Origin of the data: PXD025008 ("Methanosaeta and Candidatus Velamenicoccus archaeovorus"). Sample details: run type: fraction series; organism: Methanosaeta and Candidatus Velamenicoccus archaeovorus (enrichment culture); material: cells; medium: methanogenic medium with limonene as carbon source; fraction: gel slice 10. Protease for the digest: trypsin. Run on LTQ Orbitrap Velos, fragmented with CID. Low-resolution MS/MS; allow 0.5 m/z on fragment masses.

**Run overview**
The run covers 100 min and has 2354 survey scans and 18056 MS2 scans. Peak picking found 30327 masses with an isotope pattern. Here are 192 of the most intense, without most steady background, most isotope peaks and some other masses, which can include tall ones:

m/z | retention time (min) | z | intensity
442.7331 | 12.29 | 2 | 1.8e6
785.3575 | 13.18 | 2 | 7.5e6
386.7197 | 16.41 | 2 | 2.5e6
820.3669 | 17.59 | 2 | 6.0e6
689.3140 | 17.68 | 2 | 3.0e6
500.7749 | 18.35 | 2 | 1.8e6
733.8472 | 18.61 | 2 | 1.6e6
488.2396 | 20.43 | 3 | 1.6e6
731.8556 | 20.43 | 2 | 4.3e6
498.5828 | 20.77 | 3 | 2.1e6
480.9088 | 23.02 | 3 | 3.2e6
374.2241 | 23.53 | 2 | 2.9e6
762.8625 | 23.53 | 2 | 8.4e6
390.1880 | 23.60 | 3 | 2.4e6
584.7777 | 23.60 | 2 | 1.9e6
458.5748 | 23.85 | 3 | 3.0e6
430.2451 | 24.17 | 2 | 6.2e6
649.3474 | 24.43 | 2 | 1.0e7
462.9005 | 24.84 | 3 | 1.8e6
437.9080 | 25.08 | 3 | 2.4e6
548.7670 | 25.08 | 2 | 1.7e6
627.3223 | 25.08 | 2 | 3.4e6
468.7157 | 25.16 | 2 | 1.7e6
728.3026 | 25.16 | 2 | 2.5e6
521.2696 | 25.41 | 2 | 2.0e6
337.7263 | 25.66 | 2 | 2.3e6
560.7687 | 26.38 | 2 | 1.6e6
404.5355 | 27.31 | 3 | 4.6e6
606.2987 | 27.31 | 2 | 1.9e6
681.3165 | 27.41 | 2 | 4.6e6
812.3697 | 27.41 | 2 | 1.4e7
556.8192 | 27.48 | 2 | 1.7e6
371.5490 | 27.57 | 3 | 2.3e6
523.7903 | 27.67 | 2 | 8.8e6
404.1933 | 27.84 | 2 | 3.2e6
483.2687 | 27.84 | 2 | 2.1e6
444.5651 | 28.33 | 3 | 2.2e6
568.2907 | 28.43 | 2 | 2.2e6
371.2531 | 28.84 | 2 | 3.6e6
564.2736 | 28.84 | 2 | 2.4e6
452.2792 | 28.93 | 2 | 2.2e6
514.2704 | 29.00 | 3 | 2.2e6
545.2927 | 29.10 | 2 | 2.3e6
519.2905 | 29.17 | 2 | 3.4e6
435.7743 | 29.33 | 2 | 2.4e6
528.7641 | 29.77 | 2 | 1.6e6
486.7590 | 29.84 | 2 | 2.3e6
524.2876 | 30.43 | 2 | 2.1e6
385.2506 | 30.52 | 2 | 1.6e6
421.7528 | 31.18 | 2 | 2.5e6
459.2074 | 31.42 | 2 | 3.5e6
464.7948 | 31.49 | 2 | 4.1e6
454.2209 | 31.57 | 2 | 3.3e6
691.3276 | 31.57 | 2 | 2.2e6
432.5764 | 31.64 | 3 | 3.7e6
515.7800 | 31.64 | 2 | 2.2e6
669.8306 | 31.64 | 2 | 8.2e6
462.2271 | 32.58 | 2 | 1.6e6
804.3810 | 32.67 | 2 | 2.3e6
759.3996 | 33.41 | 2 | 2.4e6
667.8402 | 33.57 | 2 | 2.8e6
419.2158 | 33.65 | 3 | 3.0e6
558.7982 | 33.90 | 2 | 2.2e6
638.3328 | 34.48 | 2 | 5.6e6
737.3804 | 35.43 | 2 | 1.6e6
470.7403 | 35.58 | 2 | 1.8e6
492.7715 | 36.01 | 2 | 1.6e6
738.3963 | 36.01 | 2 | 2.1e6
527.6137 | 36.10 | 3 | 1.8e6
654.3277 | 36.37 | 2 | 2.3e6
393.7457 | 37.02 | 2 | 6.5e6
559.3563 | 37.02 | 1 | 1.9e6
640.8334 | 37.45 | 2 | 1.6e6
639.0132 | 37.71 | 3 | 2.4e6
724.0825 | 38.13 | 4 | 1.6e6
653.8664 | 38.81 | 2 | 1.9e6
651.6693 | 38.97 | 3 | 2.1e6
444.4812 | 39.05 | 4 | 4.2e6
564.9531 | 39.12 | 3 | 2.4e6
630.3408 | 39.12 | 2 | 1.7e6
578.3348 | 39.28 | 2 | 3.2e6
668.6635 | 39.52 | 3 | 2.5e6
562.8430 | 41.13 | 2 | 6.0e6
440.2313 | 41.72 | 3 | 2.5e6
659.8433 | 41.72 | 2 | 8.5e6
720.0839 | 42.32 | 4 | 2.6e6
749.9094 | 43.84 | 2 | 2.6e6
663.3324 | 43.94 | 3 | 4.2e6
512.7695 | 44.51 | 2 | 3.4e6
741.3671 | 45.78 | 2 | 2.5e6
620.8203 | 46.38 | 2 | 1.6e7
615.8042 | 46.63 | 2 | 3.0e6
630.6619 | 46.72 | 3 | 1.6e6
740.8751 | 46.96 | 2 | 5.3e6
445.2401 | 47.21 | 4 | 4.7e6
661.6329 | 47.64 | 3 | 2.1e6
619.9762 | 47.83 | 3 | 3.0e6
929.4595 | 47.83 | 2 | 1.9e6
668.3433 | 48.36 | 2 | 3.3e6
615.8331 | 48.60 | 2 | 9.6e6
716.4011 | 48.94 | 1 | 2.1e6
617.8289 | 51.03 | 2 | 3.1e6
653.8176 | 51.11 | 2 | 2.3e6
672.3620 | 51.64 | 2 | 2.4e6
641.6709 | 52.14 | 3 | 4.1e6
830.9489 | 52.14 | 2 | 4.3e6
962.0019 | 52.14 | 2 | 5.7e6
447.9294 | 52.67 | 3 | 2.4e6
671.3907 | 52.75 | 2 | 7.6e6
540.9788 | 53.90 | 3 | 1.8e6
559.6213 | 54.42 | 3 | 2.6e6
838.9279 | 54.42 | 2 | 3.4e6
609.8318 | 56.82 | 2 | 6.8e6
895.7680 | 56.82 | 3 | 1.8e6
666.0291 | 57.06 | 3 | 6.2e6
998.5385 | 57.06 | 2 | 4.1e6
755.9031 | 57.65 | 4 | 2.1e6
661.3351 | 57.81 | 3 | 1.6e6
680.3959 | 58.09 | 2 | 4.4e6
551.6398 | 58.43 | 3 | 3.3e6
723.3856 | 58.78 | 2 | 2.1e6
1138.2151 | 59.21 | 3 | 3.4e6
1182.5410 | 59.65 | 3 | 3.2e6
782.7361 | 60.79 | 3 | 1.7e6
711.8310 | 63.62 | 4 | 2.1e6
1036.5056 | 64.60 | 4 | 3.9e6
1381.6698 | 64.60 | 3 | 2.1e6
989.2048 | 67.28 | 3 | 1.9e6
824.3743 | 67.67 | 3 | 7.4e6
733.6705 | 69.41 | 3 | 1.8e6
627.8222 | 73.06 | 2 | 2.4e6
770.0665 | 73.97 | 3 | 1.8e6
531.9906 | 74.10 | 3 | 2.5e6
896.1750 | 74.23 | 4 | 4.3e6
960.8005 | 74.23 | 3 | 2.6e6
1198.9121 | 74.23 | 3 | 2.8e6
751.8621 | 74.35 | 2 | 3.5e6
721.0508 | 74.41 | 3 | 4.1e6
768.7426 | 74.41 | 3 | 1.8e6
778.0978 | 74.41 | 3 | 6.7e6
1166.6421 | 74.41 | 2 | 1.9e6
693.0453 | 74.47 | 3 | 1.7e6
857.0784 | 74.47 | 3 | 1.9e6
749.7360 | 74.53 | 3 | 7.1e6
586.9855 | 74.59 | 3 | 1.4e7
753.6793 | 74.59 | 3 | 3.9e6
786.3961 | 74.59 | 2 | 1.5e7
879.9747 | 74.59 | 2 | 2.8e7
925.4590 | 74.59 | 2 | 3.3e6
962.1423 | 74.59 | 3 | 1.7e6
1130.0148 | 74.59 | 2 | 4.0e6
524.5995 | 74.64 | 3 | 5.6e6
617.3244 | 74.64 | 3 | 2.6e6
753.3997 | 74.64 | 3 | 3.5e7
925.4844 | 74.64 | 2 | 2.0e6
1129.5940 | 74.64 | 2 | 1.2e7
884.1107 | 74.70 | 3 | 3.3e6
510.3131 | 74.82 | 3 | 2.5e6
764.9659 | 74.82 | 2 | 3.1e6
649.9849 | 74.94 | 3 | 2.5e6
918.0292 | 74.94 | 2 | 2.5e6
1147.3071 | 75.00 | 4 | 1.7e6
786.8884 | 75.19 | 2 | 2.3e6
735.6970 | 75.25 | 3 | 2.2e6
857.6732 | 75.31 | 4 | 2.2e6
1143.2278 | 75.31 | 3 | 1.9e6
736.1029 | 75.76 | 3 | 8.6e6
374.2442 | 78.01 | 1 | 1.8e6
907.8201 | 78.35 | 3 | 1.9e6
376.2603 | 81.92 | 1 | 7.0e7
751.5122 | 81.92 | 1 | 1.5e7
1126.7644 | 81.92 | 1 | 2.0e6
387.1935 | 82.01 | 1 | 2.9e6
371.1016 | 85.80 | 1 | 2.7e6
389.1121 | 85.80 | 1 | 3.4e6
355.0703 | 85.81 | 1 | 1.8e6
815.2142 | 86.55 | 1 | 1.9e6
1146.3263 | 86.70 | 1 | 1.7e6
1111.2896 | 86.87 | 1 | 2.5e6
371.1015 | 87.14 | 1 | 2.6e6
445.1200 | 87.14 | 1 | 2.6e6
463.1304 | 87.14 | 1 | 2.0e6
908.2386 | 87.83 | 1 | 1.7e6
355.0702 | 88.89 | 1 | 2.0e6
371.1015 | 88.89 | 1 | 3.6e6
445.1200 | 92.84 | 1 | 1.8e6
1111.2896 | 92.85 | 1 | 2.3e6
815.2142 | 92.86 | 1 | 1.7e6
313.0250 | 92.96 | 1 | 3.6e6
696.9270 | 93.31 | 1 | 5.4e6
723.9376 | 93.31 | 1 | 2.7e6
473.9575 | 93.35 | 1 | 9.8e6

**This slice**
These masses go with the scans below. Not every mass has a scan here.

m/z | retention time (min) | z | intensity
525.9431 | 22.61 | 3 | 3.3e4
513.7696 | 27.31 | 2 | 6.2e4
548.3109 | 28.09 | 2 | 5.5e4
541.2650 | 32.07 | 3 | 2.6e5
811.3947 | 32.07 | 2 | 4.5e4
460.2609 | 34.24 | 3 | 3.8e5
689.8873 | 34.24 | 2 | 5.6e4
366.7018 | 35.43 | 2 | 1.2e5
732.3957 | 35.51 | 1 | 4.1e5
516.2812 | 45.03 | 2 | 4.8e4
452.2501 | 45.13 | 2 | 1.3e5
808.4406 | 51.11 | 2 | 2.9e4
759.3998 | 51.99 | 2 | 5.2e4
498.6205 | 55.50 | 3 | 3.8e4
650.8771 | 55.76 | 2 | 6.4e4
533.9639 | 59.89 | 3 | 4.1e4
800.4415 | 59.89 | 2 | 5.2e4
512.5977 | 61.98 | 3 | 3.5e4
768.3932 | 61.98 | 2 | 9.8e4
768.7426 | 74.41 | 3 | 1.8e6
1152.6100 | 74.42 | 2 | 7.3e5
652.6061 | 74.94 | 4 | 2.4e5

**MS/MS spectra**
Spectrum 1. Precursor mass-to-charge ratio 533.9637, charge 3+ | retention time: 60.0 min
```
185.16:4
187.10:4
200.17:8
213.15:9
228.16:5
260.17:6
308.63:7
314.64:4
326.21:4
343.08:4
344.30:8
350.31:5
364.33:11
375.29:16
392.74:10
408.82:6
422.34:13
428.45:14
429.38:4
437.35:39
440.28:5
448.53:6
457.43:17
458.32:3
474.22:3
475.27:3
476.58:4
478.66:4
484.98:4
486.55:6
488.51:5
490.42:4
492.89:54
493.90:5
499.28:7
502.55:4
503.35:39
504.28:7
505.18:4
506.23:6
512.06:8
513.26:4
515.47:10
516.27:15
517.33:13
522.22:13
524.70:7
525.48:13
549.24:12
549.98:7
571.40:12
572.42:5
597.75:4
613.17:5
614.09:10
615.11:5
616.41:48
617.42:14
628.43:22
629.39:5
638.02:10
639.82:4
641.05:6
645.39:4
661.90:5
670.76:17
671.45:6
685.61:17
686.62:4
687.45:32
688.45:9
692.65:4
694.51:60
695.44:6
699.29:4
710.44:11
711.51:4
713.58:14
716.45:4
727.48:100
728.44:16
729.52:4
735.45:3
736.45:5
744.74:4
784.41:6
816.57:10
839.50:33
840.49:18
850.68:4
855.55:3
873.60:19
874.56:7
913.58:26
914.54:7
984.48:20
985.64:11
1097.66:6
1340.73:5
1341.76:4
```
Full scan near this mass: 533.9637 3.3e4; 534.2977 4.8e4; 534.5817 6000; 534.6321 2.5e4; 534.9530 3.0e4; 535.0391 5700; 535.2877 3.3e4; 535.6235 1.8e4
Explained peaks:
  260.17 y2 +IK
  375.29 y3 +D
  503.35 y4 +Q
  616.41 y5 +I
  687.45 y6 +A
  344.30 y6^2
  816.57 y7 +E
  408.82 y7^2
  873.60 y8 +G
  437.35 y8^2
  515.47 y10^2 +GV
  638.02 y12^2 +NM
  694.51 y13^2 +I
  213.15 b2 +IV
  326.21 b3 +I
  440.28 b4 +N
  571.40 b5 +M
  628.43 b6 +G
  364.33 b7^2 +V
  784.41 b8 +G
  392.74 b8^2
  913.58 b9 +E
  457.43 b9^2
  984.48 b10 +A
  492.89 b10^2
  1097.66 b11 +I
  549.24 b11^2
  1340.73 b13 +QD
  670.76 b13^2
  855.55 y8-H2O
  428.45 y8-H2O^2
  685.61 y13-H2O^2
  422.34 b4-H2O
  710.44 b7-NH3
  185.16 a2
  727.48 b7 or b14^2
  504.28 y4 isotope
  572.42 b5 isotope
  617.42 y5 isotope
  629.39 b6 isotope
  688.45 y6 isotope
  711.51 b7-NH3 isotope
  874.56 y8 isotope
  914.54 b9 isotope
  985.64 b10 isotope
  1341.76 b13 isotope
Peptide call: IVINMGVGEAIQDIK (confidence 99%)

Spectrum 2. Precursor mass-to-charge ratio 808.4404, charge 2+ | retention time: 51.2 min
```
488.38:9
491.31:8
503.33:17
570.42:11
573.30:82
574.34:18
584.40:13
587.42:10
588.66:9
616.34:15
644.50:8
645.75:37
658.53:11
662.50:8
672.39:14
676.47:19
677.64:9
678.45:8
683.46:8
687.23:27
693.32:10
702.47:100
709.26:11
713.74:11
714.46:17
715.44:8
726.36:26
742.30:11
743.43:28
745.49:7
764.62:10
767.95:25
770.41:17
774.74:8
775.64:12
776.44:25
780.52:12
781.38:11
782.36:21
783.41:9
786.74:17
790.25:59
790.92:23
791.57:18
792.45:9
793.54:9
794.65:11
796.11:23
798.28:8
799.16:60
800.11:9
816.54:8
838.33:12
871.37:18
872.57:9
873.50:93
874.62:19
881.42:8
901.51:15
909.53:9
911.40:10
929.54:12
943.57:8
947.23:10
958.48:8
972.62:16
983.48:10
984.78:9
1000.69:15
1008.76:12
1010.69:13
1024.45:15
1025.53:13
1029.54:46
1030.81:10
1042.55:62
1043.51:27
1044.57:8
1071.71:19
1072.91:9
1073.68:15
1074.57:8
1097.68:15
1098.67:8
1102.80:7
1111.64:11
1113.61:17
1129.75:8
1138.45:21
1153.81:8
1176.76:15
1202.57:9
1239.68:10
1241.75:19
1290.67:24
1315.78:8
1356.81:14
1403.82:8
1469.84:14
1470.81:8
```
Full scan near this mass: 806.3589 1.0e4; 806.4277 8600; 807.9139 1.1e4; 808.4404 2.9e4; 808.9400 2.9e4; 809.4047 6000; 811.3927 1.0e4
Compared with scan 1, the neutral mass is about 16.00 Da heavier. The peaks in common include that scan's y4, y5, y7 and y8. Moved by the same mass, divided by the ion's charge: scan 1's b5 to 587.42, b6 to 644.50, b9 to 929.54, b11 to 1113.61, y12^2 to 645.75.
Explained peaks:
  503.33 y4
  616.34 y5 +I
  816.54 y7 +EA
  873.50 y8 +G
  972.62 y9 +V
  1029.54 y10 +G
  1176.76 y11 +M[Oxidation]
  1290.67 y12 +N
  645.75 y12^2
  1403.82 y13 +I
  702.47 y13^2
  587.42 b5
  644.50 b6 +G
  743.43 b7 +V
  929.54 b9 +GE
  1113.61 b11 +AI
  1241.75 b12 +Q
  1469.84 b14 +DI
  726.36 b7-NH3
  983.48 b10-NH3
  799.16 parent-H2O^2
  874.62 y8 isotope
  1470.81 b14 isotope
Peptide call: IVINM[Oxidation]GVGEAIQDIK (confidence 99%)

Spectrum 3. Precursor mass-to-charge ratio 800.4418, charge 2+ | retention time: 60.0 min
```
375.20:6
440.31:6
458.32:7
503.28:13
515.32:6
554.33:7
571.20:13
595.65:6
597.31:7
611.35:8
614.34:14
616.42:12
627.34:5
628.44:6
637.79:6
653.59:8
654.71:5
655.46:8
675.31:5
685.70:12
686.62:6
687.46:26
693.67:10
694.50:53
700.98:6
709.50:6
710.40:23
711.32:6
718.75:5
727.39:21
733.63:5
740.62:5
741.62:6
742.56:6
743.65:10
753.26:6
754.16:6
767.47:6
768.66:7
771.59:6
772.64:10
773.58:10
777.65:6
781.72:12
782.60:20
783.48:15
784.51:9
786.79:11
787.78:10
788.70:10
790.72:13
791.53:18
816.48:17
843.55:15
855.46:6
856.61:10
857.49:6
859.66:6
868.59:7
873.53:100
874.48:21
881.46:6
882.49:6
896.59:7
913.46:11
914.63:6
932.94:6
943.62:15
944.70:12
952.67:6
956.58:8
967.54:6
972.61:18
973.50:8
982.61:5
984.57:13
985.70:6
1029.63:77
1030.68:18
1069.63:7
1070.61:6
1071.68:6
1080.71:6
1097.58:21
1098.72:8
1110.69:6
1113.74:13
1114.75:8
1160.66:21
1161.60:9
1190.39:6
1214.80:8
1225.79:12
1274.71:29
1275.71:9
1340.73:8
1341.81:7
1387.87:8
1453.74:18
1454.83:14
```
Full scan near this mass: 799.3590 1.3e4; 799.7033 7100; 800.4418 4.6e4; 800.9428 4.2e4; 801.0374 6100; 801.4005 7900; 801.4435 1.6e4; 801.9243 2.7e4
Same neutral mass as scan 1, at another charge and at about the same time. Recurring here: that scan's y3, y4, y5, y6, y7, y8, y10^2 and y13^2.
Explained peaks:
  375.20 y3 +DIK
  503.28 y4 +Q
  616.42 y5 +I
  687.46 y6 +A
  816.48 y7 +E
  873.53 y8 +G
  972.61 y9 +V
  1029.63 y10 +G
  515.32 y10^2
  1160.66 y11 +M
  1274.71 y12 +N
  1387.87 y13 +I
  694.50 y13^2
  440.31 b4
  628.44 b6 +MG
  727.39 b7 +V
  913.46 b9 +GE
  984.57 b10 +A
  1097.58 b11 +I
  1225.79 b12 +Q
  1340.73 b13 +D
  1453.74 b14 +I
  855.46 y8-H2O
  554.33 b5-NH3
  611.35 b6-NH3
  709.50 b7-H2O
  710.40 b7-NH3
  767.47 b8-NH3
  896.59 b9-NH3
  967.54 b10-NH3
  1080.71 b11-NH3
  956.58 a10
  1069.63 a11
  791.53 parent-H2O^2
  711.32 b7-NH3 isotope
  874.48 y8 isotope
  914.63 b9 isotope
  973.50 y9 isotope
  985.70 b10 isotope
  1030.68 y10 isotope
  1098.72 b11 isotope
  1161.60 y11 isotope
  1275.71 y12 isotope
  1341.81 b13 isotope
  1454.83 b14 isotope
Peptide call: IVINMGVGEAIQDIK (confidence 99%)

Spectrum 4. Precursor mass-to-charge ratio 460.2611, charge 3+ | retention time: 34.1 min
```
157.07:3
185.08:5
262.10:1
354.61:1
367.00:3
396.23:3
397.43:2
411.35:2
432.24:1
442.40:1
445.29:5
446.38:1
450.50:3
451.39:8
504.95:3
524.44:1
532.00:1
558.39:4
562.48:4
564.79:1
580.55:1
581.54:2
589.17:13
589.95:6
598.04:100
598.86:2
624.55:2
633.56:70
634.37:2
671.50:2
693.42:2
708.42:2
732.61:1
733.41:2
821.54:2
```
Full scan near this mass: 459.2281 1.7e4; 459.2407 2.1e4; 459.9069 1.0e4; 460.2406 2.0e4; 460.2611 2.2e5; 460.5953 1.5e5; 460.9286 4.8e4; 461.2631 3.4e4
Explained peaks:
  445.29 y4
  558.39 y5 +I
  671.50 y6 +I
  504.95 y9^2 +HAE
  562.48 y10^2 +D
  598.04 y11^2 +A
  633.56 y12^2 +A
  185.08 b2 +IA
  708.42 b7
  821.54 b8 +I
  581.54 b11^2 +ILN
  589.17 y11-H2O^2 or y11-NH3^2
  446.38 y4 isotope
Peptide call: IAADHAEIILNAK (confidence 99%)

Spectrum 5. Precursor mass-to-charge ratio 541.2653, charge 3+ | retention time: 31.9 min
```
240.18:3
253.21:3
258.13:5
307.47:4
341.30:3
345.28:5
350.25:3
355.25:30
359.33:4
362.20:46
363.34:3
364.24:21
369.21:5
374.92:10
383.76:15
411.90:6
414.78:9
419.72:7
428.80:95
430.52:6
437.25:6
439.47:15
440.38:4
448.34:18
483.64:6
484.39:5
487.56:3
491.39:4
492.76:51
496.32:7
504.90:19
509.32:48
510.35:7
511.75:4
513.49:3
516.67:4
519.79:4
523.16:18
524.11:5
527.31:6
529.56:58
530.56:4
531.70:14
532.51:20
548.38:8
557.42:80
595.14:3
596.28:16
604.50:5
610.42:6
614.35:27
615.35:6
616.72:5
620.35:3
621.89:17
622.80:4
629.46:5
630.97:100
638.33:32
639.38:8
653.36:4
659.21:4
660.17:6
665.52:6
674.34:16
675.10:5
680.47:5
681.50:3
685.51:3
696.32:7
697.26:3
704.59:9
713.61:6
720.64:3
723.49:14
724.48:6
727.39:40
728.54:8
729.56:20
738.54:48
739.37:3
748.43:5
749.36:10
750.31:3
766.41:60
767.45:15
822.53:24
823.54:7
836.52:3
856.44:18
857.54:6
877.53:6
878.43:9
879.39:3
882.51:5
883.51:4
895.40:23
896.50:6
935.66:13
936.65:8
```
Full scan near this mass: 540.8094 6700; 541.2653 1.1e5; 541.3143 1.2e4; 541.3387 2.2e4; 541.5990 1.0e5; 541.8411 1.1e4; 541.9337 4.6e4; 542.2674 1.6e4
Explained peaks:
  362.20 y3 +SQK
  509.32 y4 +F
  638.33 y5 +E
  766.41 y6 +Q
  383.76 y6^2
  895.40 y7 +E
  448.34 y7^2
  504.90 y8^2 +L
  341.30 b3 +RPS
  527.31 b5 +DA
  614.35 b6 +S
  727.39 b7 +L
  364.24 b7^2
  856.44 b8 +E
  428.80 b8^2
  492.76 b9^2 +Q
  557.42 b10^2 +E
  630.97 b11^2 +F
  674.34 b12^2 +S
  738.54 b13^2 +Q
  620.35 y5-H2O
  749.36 y6-NH3
  878.43 y7-NH3
  596.28 b6-H2O
  355.25 b7-H2O^2
  621.89 b11-H2O^2
  729.56 b13-H2O^2
  363.34 y3 isotope
  510.35 y4 isotope
  615.35 b6 isotope
  639.38 y5 isotope
  728.54 b7 isotope
  750.31 y6-NH3 isotope
  767.45 y6 isotope
  857.54 b8 isotope
  879.39 y7-NH3 isotope
  896.50 y7 isotope
Peptide call: RPSDASLEQEFSQK (confidence 99%)

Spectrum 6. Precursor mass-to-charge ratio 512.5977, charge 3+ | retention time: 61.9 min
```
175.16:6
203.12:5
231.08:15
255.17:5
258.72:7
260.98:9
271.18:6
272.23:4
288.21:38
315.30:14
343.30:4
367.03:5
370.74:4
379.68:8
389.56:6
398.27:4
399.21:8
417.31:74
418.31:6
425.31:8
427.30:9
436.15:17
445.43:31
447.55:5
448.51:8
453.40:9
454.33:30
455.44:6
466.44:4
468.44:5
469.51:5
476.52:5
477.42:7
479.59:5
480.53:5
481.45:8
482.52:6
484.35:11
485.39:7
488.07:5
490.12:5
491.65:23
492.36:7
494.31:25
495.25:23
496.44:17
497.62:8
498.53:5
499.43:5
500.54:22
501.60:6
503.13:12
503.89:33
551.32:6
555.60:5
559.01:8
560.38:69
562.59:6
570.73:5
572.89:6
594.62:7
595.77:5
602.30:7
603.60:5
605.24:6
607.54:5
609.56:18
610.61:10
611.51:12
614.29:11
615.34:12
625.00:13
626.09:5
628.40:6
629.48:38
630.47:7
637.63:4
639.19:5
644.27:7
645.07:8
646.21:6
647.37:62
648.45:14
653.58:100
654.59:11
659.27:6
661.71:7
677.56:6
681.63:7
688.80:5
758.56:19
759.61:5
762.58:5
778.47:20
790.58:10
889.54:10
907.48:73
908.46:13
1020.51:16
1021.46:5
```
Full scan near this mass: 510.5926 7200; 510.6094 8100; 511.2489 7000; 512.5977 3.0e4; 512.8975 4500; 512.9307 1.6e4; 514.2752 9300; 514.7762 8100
Explained peaks:
  175.16 y1 +R
  288.21 y2 +I
  417.31 y3 +E
  629.48 y5 +LV
  758.56 y6 +E
  889.54 y7 +M
  445.43 y7^2
  653.58 y11^2
  231.08 b2 +TE
  427.30 b4 +PV
  484.35 b5 +G
  647.37 b6 +Y
  778.47 b7 +M
  907.48 b8 +E
  454.33 b8^2
  1020.51 b9 +L
  560.38 b10^2 +V
  625.00 b11^2 +E
  611.51 y5-H2O
  203.12 a2
  315.30 y5^2 or b6-H2O^2
  399.21 y3-H2O or a4
  418.31 y3 isotope
  630.47 y5 isotope
  648.45 b6 isotope
  759.61 y6 isotope
  908.46 b8 isotope
  1021.46 b9 isotope
Peptide call: TEPVGYMELVEIR (confidence 99%)

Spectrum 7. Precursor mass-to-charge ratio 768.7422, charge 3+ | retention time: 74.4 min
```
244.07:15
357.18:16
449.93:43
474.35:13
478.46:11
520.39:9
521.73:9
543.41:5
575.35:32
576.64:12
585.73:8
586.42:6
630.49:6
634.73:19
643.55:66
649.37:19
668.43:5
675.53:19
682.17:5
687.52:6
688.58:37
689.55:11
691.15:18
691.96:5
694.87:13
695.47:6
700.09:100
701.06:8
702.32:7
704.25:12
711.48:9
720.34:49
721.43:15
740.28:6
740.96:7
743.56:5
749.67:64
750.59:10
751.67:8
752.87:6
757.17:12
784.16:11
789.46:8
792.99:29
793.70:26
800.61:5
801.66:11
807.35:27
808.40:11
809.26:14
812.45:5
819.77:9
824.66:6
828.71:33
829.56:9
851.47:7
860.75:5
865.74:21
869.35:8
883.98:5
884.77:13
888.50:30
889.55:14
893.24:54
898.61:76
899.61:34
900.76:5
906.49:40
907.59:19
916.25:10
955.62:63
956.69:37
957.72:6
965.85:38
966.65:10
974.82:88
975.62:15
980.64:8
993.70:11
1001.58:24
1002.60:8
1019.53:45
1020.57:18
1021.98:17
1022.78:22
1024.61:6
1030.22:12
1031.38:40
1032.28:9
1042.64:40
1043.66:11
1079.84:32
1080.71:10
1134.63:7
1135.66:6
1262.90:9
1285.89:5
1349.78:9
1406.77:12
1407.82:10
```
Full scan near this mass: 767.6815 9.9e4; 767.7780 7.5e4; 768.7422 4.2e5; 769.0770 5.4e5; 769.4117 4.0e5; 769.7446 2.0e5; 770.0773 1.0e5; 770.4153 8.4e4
Explained peaks:
  474.35 y4
  575.35 y5 +T
  688.58 y6 +L
  801.66 y7 +I
  898.61 y8 +P
  449.93 y8^2
  955.62 y9 +G
  478.46 y9^2
  1042.64 y10 +S
  521.73 y10^2
  585.73 y11^2 +Q
  643.55 y12^2 +D
  700.09 y13^2 +I
  749.67 y14^2 +V
  792.99 y15^2 +S
  828.71 y16^2 +A
  893.24 y17^2 +E
  974.82 y18^2 +Y
  1031.38 y19^2 +L
  244.07 b2 +GW
  357.18 b3 +L
  520.39 b4 +Y
  649.37 b5 +E
  720.34 b6 +A
  807.35 b7 +S
  906.49 b8 +V
  1019.53 b9 +I
  1134.63 b10 +D
  1349.78 b12 +QS
  675.53 b12^2
  1406.77 b13 +G
  809.26 b15^2 +PI
  865.74 b16^2 +L
  916.25 b17^2 +T
  980.64 b18^2 +E
  1030.22 b19^2 +V
  1079.84 b20^2 +V
  1024.61 y10-H2O
  784.16 y15-H2O^2
  883.98 y17-H2O^2
  702.32 b6-H2O
  789.46 b7-H2O
  888.50 b8-H2O
  1001.58 b9-H2O
  694.87 b13-H2O^2
  743.56 b14-H2O^2
  689.55 y6 isotope
  721.43 b6 isotope
  808.40 b7 isotope
  889.55 b8-H2O isotope
  899.61 y8 isotope
  907.59 b8 isotope
  956.69 y9 isotope
  1002.60 b9-H2O isotope
  1020.57 b9 isotope
  1043.66 y10 isotope
  1135.66 b10 isotope
  1407.82 b13 isotope
Peptide call: GWLYEASVIDQSGPILTEVVK (confidence 99%)

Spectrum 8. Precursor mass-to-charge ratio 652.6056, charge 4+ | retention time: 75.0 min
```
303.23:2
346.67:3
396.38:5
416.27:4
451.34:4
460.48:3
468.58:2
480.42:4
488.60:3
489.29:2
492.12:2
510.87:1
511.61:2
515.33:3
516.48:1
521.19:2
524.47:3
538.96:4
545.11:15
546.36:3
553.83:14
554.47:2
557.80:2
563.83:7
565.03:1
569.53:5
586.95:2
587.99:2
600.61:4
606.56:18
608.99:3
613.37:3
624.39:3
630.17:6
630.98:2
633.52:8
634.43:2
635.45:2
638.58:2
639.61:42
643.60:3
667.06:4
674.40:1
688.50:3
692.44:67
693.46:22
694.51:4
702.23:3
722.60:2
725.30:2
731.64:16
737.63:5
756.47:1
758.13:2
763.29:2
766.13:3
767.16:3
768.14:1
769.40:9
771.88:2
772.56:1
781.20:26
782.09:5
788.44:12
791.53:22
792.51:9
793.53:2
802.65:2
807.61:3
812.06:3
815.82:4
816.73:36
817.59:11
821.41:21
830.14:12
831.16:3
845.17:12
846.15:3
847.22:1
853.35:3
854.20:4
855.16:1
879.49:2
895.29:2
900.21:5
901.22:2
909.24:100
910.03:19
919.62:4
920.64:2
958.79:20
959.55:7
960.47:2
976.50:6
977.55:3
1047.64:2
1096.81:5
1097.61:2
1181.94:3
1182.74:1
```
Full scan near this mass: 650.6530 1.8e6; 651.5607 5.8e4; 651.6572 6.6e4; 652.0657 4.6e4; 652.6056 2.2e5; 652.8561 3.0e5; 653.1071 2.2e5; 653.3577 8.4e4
Explained peaks:
  416.27 y4
  692.44 y6 +FE
  791.53 y7 +V
  919.62 y8 +Q
  613.37 b6
  553.83 b10^2
  667.06 b12^2 +LI
  781.20 b14^2 +EV
  816.73 b15^2 +A
  845.17 b16^2 +G
  909.24 b17^2 +Q
  606.56 b17^3
  958.79 b18^2 +V
  639.61 b18^3
  769.40 b21^3 +FEL
  788.44 b22^3 +G
  821.41 b23^3 +V
  731.64 b13^2 or b20^3
  693.46 y6 isotope
  792.51 y7 isotope
  920.64 y8 isotope
Peptide call: GTPIDEHKDLLIEVAGQVFELGVK (confidence 99%)

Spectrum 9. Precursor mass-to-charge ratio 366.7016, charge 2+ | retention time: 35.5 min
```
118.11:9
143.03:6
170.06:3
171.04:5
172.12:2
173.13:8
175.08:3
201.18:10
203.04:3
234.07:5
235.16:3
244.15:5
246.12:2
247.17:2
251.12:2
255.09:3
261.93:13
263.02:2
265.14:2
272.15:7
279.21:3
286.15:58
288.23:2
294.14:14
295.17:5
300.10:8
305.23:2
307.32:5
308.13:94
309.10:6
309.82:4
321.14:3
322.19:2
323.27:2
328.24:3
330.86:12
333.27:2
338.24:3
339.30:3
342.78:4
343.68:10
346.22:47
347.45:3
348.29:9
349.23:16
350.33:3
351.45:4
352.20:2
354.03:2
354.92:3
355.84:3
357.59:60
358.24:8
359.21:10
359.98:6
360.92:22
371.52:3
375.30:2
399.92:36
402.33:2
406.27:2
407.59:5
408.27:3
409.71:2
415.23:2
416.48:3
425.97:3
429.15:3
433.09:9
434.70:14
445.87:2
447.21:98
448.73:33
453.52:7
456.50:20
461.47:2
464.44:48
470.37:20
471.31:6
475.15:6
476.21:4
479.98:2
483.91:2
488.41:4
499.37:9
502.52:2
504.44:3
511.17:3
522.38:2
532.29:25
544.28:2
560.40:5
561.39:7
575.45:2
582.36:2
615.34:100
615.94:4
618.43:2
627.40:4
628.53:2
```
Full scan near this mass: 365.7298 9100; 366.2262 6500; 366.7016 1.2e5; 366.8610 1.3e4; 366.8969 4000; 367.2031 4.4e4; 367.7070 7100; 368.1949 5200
Explained peaks:
  118.11 y1 +V
  286.15 y3 +PA
  433.09 y4 +M[Oxidation]
  532.29 y5 +V
  201.18 b2 +SL
  300.10 b3 +V
  447.21 b4 +M[Oxidation]
  544.28 b5 +P
  615.34 b6 +A
  173.13 a2
  357.59 parent-H2O^2
Peptide call: SLVM[Oxidation]PAV (confidence 95%)

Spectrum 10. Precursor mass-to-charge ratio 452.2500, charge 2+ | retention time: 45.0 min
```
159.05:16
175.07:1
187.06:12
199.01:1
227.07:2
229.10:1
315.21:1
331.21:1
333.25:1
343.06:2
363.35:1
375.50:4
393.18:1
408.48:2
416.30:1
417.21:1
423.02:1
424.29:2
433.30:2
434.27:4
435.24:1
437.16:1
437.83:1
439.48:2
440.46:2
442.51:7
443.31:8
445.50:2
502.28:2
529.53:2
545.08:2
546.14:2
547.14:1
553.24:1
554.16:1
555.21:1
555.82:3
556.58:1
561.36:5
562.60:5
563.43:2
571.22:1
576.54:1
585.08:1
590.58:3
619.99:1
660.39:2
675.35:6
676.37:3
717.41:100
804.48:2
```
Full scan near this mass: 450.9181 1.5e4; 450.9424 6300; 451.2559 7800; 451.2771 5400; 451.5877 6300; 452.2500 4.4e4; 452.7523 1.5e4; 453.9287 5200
Explained peaks:
  561.36 y4
  717.41 y6 +GV
  187.06 b2 +SV
  343.06 b4 +GV
  443.31 parent-H2O^2
Peptide call: SVGVDLWK (confidence 99%)

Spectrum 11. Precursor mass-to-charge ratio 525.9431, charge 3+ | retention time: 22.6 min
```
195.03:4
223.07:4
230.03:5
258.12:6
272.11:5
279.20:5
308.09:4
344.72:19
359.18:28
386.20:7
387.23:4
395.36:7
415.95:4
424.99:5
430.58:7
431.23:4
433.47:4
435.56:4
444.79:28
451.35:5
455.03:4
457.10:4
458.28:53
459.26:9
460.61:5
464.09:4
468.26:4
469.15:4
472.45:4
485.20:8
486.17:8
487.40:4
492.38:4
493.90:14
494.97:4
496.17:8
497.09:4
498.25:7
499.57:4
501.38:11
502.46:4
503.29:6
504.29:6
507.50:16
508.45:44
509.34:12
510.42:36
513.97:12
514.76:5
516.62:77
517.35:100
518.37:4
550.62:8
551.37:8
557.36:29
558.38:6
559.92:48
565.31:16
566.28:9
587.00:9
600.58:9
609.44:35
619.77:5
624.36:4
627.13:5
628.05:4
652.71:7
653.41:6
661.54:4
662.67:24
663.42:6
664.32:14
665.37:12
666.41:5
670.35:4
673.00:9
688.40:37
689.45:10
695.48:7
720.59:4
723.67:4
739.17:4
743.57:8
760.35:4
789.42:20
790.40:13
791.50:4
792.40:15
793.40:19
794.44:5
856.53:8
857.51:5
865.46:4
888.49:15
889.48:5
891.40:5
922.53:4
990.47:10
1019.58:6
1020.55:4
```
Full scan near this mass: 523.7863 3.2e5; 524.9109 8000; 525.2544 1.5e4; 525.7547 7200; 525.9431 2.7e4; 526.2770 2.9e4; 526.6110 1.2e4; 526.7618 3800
Explained peaks:
  272.11 y2 +PR
  359.18 y3 +S
  458.28 y4 +V
  557.36 y5 +V
  688.40 y6 +M
  344.72 y6^2
  789.42 b7
  888.49 b8 +V
  444.79 b8^2
  1019.58 b9 +M
  510.42 b9^2
  559.92 b10^2 +V
  609.44 b11^2 +V
  670.35 y6-H2O
  501.38 b9-H2O^2
  558.38 y5 isotope
  689.45 y6 isotope
  790.40 b7 isotope
  889.48 b8 isotope
  1020.55 b9 isotope
Peptide call: KTQTSNEVMVVSPR (confidence 99%)

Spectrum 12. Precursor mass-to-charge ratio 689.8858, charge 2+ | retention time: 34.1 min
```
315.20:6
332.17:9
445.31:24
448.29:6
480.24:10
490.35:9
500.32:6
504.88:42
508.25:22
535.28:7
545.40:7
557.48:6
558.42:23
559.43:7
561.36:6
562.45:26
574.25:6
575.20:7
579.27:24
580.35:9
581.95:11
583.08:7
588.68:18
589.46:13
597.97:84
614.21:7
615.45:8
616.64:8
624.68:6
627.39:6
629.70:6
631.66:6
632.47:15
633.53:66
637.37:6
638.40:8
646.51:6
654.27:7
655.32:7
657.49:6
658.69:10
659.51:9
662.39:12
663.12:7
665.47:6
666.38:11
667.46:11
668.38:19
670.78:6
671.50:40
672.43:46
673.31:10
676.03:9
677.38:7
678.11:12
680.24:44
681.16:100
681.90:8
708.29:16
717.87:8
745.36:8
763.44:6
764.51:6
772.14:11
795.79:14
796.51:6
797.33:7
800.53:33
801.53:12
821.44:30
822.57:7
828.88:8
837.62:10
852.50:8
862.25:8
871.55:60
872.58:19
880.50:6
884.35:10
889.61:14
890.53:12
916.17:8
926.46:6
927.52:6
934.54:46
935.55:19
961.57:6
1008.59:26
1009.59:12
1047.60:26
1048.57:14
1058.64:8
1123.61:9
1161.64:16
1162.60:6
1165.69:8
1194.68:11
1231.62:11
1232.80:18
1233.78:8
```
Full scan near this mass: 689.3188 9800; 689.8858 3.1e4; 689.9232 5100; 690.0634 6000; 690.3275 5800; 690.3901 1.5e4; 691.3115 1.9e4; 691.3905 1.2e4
Same neutral mass as scan 4, in a different charge state and at about the same time. Recurring here: scan 4's b8, y4, y5, y6, y9^2, y10^2, y11^2 and y12^2.
Explained peaks:
  332.17 y3 +NAK
  445.31 y4 +L
  558.42 y5 +I
  671.50 y6 +I
  800.53 y7 +E
  871.55 y8 +A
  1008.59 y9 +H
  504.88 y9^2
  1123.61 y10 +D
  562.45 y10^2
  1194.68 y11 +A
  597.97 y11^2
  633.53 y12^2 +A
  508.25 b5
  579.27 b6 +A
  708.29 b7 +E
  821.44 b8 +I
  934.54 b9 +I
  1047.60 b10 +L
  1161.64 b11 +N
  1232.80 b12 +A
  315.20 y3-NH3
  490.35 b5-H2O
  561.36 b6-H2O
  480.24 a5
  681.16 parent-H2O^2
  559.43 y5 isotope
  580.35 b6 isotope
  801.53 y7 isotope
  822.57 b8 isotope
  872.58 y8 isotope
  935.55 b9 isotope
  1009.59 y9 isotope
  1048.57 b10 isotope
  1162.60 b11 isotope
  1233.78 b12 isotope
Peptide call: IAADHAEIILNAK (confidence 99%)

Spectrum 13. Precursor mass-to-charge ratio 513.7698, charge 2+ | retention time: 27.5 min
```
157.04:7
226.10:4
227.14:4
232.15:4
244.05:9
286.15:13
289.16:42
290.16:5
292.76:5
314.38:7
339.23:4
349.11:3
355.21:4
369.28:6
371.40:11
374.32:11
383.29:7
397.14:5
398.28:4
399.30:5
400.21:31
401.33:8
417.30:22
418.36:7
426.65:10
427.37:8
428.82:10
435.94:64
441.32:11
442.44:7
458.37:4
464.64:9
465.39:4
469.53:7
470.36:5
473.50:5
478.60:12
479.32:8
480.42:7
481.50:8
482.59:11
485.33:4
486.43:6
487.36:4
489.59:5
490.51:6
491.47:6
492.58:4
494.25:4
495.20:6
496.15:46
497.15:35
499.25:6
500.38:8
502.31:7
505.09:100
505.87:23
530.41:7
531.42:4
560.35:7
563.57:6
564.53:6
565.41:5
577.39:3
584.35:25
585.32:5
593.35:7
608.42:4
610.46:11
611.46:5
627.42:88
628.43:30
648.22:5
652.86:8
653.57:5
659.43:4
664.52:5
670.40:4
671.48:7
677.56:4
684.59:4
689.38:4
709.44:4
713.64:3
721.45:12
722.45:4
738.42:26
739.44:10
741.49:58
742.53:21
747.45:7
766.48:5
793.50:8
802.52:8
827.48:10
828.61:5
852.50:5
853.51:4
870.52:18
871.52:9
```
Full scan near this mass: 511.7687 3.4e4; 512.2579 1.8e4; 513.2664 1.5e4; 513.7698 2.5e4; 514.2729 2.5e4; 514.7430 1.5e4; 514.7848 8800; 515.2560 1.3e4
Explained peaks:
  232.15 y2 +GR
  289.16 y3 +G
  417.30 y4 +Q
  530.41 y5 +L
  627.42 y6 +P
  741.49 y7 +N
  371.40 y7^2
  870.52 y8 +E
  435.94 y8^2
  286.15 b3 +GVE
  400.21 b4 +N
  610.46 b6 +PL
  738.42 b7 +Q
  399.30 y4-H2O
  383.29 b4-NH3
  479.32 b5-H2O
  593.35 b6-NH3
  721.45 b7-NH3
  505.09 parent-H2O^2
  401.33 b4 isotope
  418.36 y4 isotope
  611.46 b6 isotope
  628.43 y6 isotope
  722.45 b7-NH3 isotope
  739.44 b7 isotope
  742.53 y7 isotope
  871.52 y8 isotope
Peptide call: GVENPLQGGR (confidence 99%)

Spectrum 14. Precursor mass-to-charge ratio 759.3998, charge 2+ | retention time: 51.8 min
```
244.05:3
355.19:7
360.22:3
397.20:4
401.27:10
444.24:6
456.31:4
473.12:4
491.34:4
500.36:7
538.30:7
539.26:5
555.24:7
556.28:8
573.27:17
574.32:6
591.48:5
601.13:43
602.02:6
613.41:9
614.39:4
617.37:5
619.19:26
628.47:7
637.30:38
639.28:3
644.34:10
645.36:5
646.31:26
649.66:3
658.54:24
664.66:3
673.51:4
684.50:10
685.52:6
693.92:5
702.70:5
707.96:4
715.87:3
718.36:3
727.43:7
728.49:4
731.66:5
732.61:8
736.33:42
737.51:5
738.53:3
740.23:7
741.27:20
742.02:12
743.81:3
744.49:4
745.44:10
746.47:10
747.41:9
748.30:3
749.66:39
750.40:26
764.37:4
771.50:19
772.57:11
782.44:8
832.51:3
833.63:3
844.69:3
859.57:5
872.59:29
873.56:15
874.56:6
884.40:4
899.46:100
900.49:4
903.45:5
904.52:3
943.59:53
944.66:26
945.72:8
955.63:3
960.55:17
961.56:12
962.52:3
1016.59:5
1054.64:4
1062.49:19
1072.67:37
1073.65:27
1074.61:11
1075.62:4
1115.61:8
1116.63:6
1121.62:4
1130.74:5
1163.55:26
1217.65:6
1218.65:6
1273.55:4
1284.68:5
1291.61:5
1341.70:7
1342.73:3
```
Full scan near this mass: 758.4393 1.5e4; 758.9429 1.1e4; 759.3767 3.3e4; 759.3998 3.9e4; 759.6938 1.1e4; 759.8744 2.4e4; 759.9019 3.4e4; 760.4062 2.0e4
Explained peaks:
  397.20 y3 +YSK
  639.28 y5 +LE
  736.33 y6 +P
  899.46 y7 +Y
  1062.49 y8 +Y
  1163.55 y9 +T
  1291.61 y10 +Q
  646.31 y10^2
  355.19 b3 +LLQ
  456.31 b4 +T
  619.19 b5 +Y
  782.44 b6 +Y
  1121.62 b9 +PLE
  1284.68 b10 +Y
  718.36 y6-H2O
  573.27 y9-H2O^2
  1273.55 y10-H2O
  637.30 y10-H2O^2
  764.37 b6-H2O
  750.40 parent-H2O^2
  737.51 y6 isotope
  900.49 y7 isotope
Peptide call: LLQTYYPLEYSK (confidence 99%)

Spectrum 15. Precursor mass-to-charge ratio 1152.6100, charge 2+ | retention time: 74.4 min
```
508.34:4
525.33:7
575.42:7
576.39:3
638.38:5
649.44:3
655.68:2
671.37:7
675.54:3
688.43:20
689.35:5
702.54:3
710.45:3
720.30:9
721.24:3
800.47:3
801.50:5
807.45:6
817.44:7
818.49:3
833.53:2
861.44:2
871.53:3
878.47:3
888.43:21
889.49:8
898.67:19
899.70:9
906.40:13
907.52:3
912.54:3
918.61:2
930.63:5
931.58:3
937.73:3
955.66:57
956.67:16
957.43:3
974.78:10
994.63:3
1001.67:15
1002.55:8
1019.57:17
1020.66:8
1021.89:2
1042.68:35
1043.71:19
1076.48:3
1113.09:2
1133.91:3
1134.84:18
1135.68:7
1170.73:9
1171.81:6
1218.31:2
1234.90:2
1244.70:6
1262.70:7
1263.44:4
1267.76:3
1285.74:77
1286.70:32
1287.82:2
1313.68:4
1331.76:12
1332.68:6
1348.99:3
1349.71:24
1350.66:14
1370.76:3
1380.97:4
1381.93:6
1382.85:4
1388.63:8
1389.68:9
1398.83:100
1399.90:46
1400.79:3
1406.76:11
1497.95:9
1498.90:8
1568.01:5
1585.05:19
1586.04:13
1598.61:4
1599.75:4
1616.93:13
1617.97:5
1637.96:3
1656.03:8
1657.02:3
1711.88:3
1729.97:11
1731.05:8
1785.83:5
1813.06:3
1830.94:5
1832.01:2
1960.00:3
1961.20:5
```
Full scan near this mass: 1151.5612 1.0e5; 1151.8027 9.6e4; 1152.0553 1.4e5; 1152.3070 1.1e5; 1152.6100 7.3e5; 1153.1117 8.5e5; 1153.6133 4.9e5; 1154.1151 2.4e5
The same neutral mass as scan 7, at another charge and at about the same time. The peaks in common include that scan's b13, y5, y6, y7, y8, y9, y10 and y18^2.
Explained peaks:
  575.42 y5
  688.43 y6 +L
  801.50 y7 +I
  898.67 y8 +P
  955.66 y9 +G
  1042.68 y10 +S
  1170.73 y11 +Q
  1285.74 y12 +D
  1398.83 y13 +I
  1497.95 y14 +V
  1585.05 y15 +S
  1656.03 y16 +A
  974.78 y18^2 +YE
  649.44 b5
  720.30 b6 +A
  807.45 b7 +S
  906.40 b8 +V
  1019.57 b9 +I
  1262.70 b11 +DQ
  1349.71 b12 +S
  1406.76 b13 +G
  1616.93 b15 +PI
  1729.97 b16 +L
  1830.94 b17 +T
  1960.00 b18 +E
  937.73 y9-H2O
  1267.76 y12-H2O
  1381.93 y13-NH3
  1568.01 y15-NH3
  1637.96 y16-H2O
  702.54 b6-H2O
  888.43 b8-H2O
  1001.67 b9-H2O
  1244.70 b11-H2O
  1331.76 b12-H2O
  1388.63 b13-H2O
  1389.68 b13-NH3
  1599.75 b15-NH3
  1711.88 b16-H2O
  1813.06 b17-H2O
  878.47 a8
  576.39 y5 isotope
  689.35 y6 isotope
  721.24 b6 isotope
  889.49 b8-H2O isotope
  899.70 y8 isotope
  907.52 b8 isotope
  956.67 y9 isotope
  1002.55 b9-H2O isotope
  1020.66 b9 isotope
  1043.71 y10 isotope
  1171.81 y11 isotope
  1286.70 y12 isotope
  1350.66 b12 isotope
  1382.85 y13-NH3 isotope
  1399.90 y13 isotope
  1498.90 y14 isotope
  1586.04 y15 isotope
  1617.97 b15 isotope
  1657.02 y16 isotope
  1731.05 b16 isotope
  1832.01 b17 isotope
Peptide call: GWLYEASVIDQSGPILTEVVK (confidence 99%)

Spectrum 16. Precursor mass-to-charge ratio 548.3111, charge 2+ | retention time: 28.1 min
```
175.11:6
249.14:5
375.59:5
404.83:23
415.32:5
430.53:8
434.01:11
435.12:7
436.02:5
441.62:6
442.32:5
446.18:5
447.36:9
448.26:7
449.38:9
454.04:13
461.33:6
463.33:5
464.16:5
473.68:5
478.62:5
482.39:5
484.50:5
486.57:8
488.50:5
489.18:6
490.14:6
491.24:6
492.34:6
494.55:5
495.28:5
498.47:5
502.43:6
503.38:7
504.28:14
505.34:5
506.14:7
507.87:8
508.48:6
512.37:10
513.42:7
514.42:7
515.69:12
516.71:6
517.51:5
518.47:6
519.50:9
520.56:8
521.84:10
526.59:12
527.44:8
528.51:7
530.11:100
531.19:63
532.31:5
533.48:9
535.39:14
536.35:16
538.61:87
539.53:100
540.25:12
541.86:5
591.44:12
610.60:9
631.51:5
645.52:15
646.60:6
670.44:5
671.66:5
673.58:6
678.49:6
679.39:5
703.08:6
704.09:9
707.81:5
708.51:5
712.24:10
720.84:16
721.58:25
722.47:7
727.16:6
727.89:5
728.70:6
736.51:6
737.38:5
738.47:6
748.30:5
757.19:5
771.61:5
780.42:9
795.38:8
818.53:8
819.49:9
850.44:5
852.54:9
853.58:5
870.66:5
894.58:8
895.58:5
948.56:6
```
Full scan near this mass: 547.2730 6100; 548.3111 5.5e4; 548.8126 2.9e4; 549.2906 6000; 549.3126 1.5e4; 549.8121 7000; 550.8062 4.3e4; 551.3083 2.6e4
Explained peaks: -
Peptide call: not identified

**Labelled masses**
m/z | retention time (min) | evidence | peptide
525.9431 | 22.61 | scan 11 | KTQTSNEVMVVSPR
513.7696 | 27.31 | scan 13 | GVENPLQGGR
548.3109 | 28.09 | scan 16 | unassigned
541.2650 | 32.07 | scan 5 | RPSDASLEQEFSQK
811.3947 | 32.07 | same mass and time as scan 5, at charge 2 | RPSDASLEQEFSQK
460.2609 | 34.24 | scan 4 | IAADHAEIILNAK
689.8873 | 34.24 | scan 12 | IAADHAEIILNAK
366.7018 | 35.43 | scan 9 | SLVM[Oxidation]PAV
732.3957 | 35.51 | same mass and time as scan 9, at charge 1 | SLVM[Oxidation]PAV
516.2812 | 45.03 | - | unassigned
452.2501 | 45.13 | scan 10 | SVGVDLWK
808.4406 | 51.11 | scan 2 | IVINM[Oxidation]GVGEAIQDIK
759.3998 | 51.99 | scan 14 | LLQTYYPLEYSK
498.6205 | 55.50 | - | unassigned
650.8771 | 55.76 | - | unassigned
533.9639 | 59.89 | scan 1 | IVINMGVGEAIQDIK
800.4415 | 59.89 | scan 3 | IVINMGVGEAIQDIK
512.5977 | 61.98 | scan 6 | TEPVGYMELVEIR
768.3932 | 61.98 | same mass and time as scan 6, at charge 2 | TEPVGYMELVEIR
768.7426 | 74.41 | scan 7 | GWLYEASVIDQSGPILTEVVK
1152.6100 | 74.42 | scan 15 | GWLYEASVIDQSGPILTEVVK
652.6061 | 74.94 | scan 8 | GTPIDEHKDLLIEVAGQVFELGVK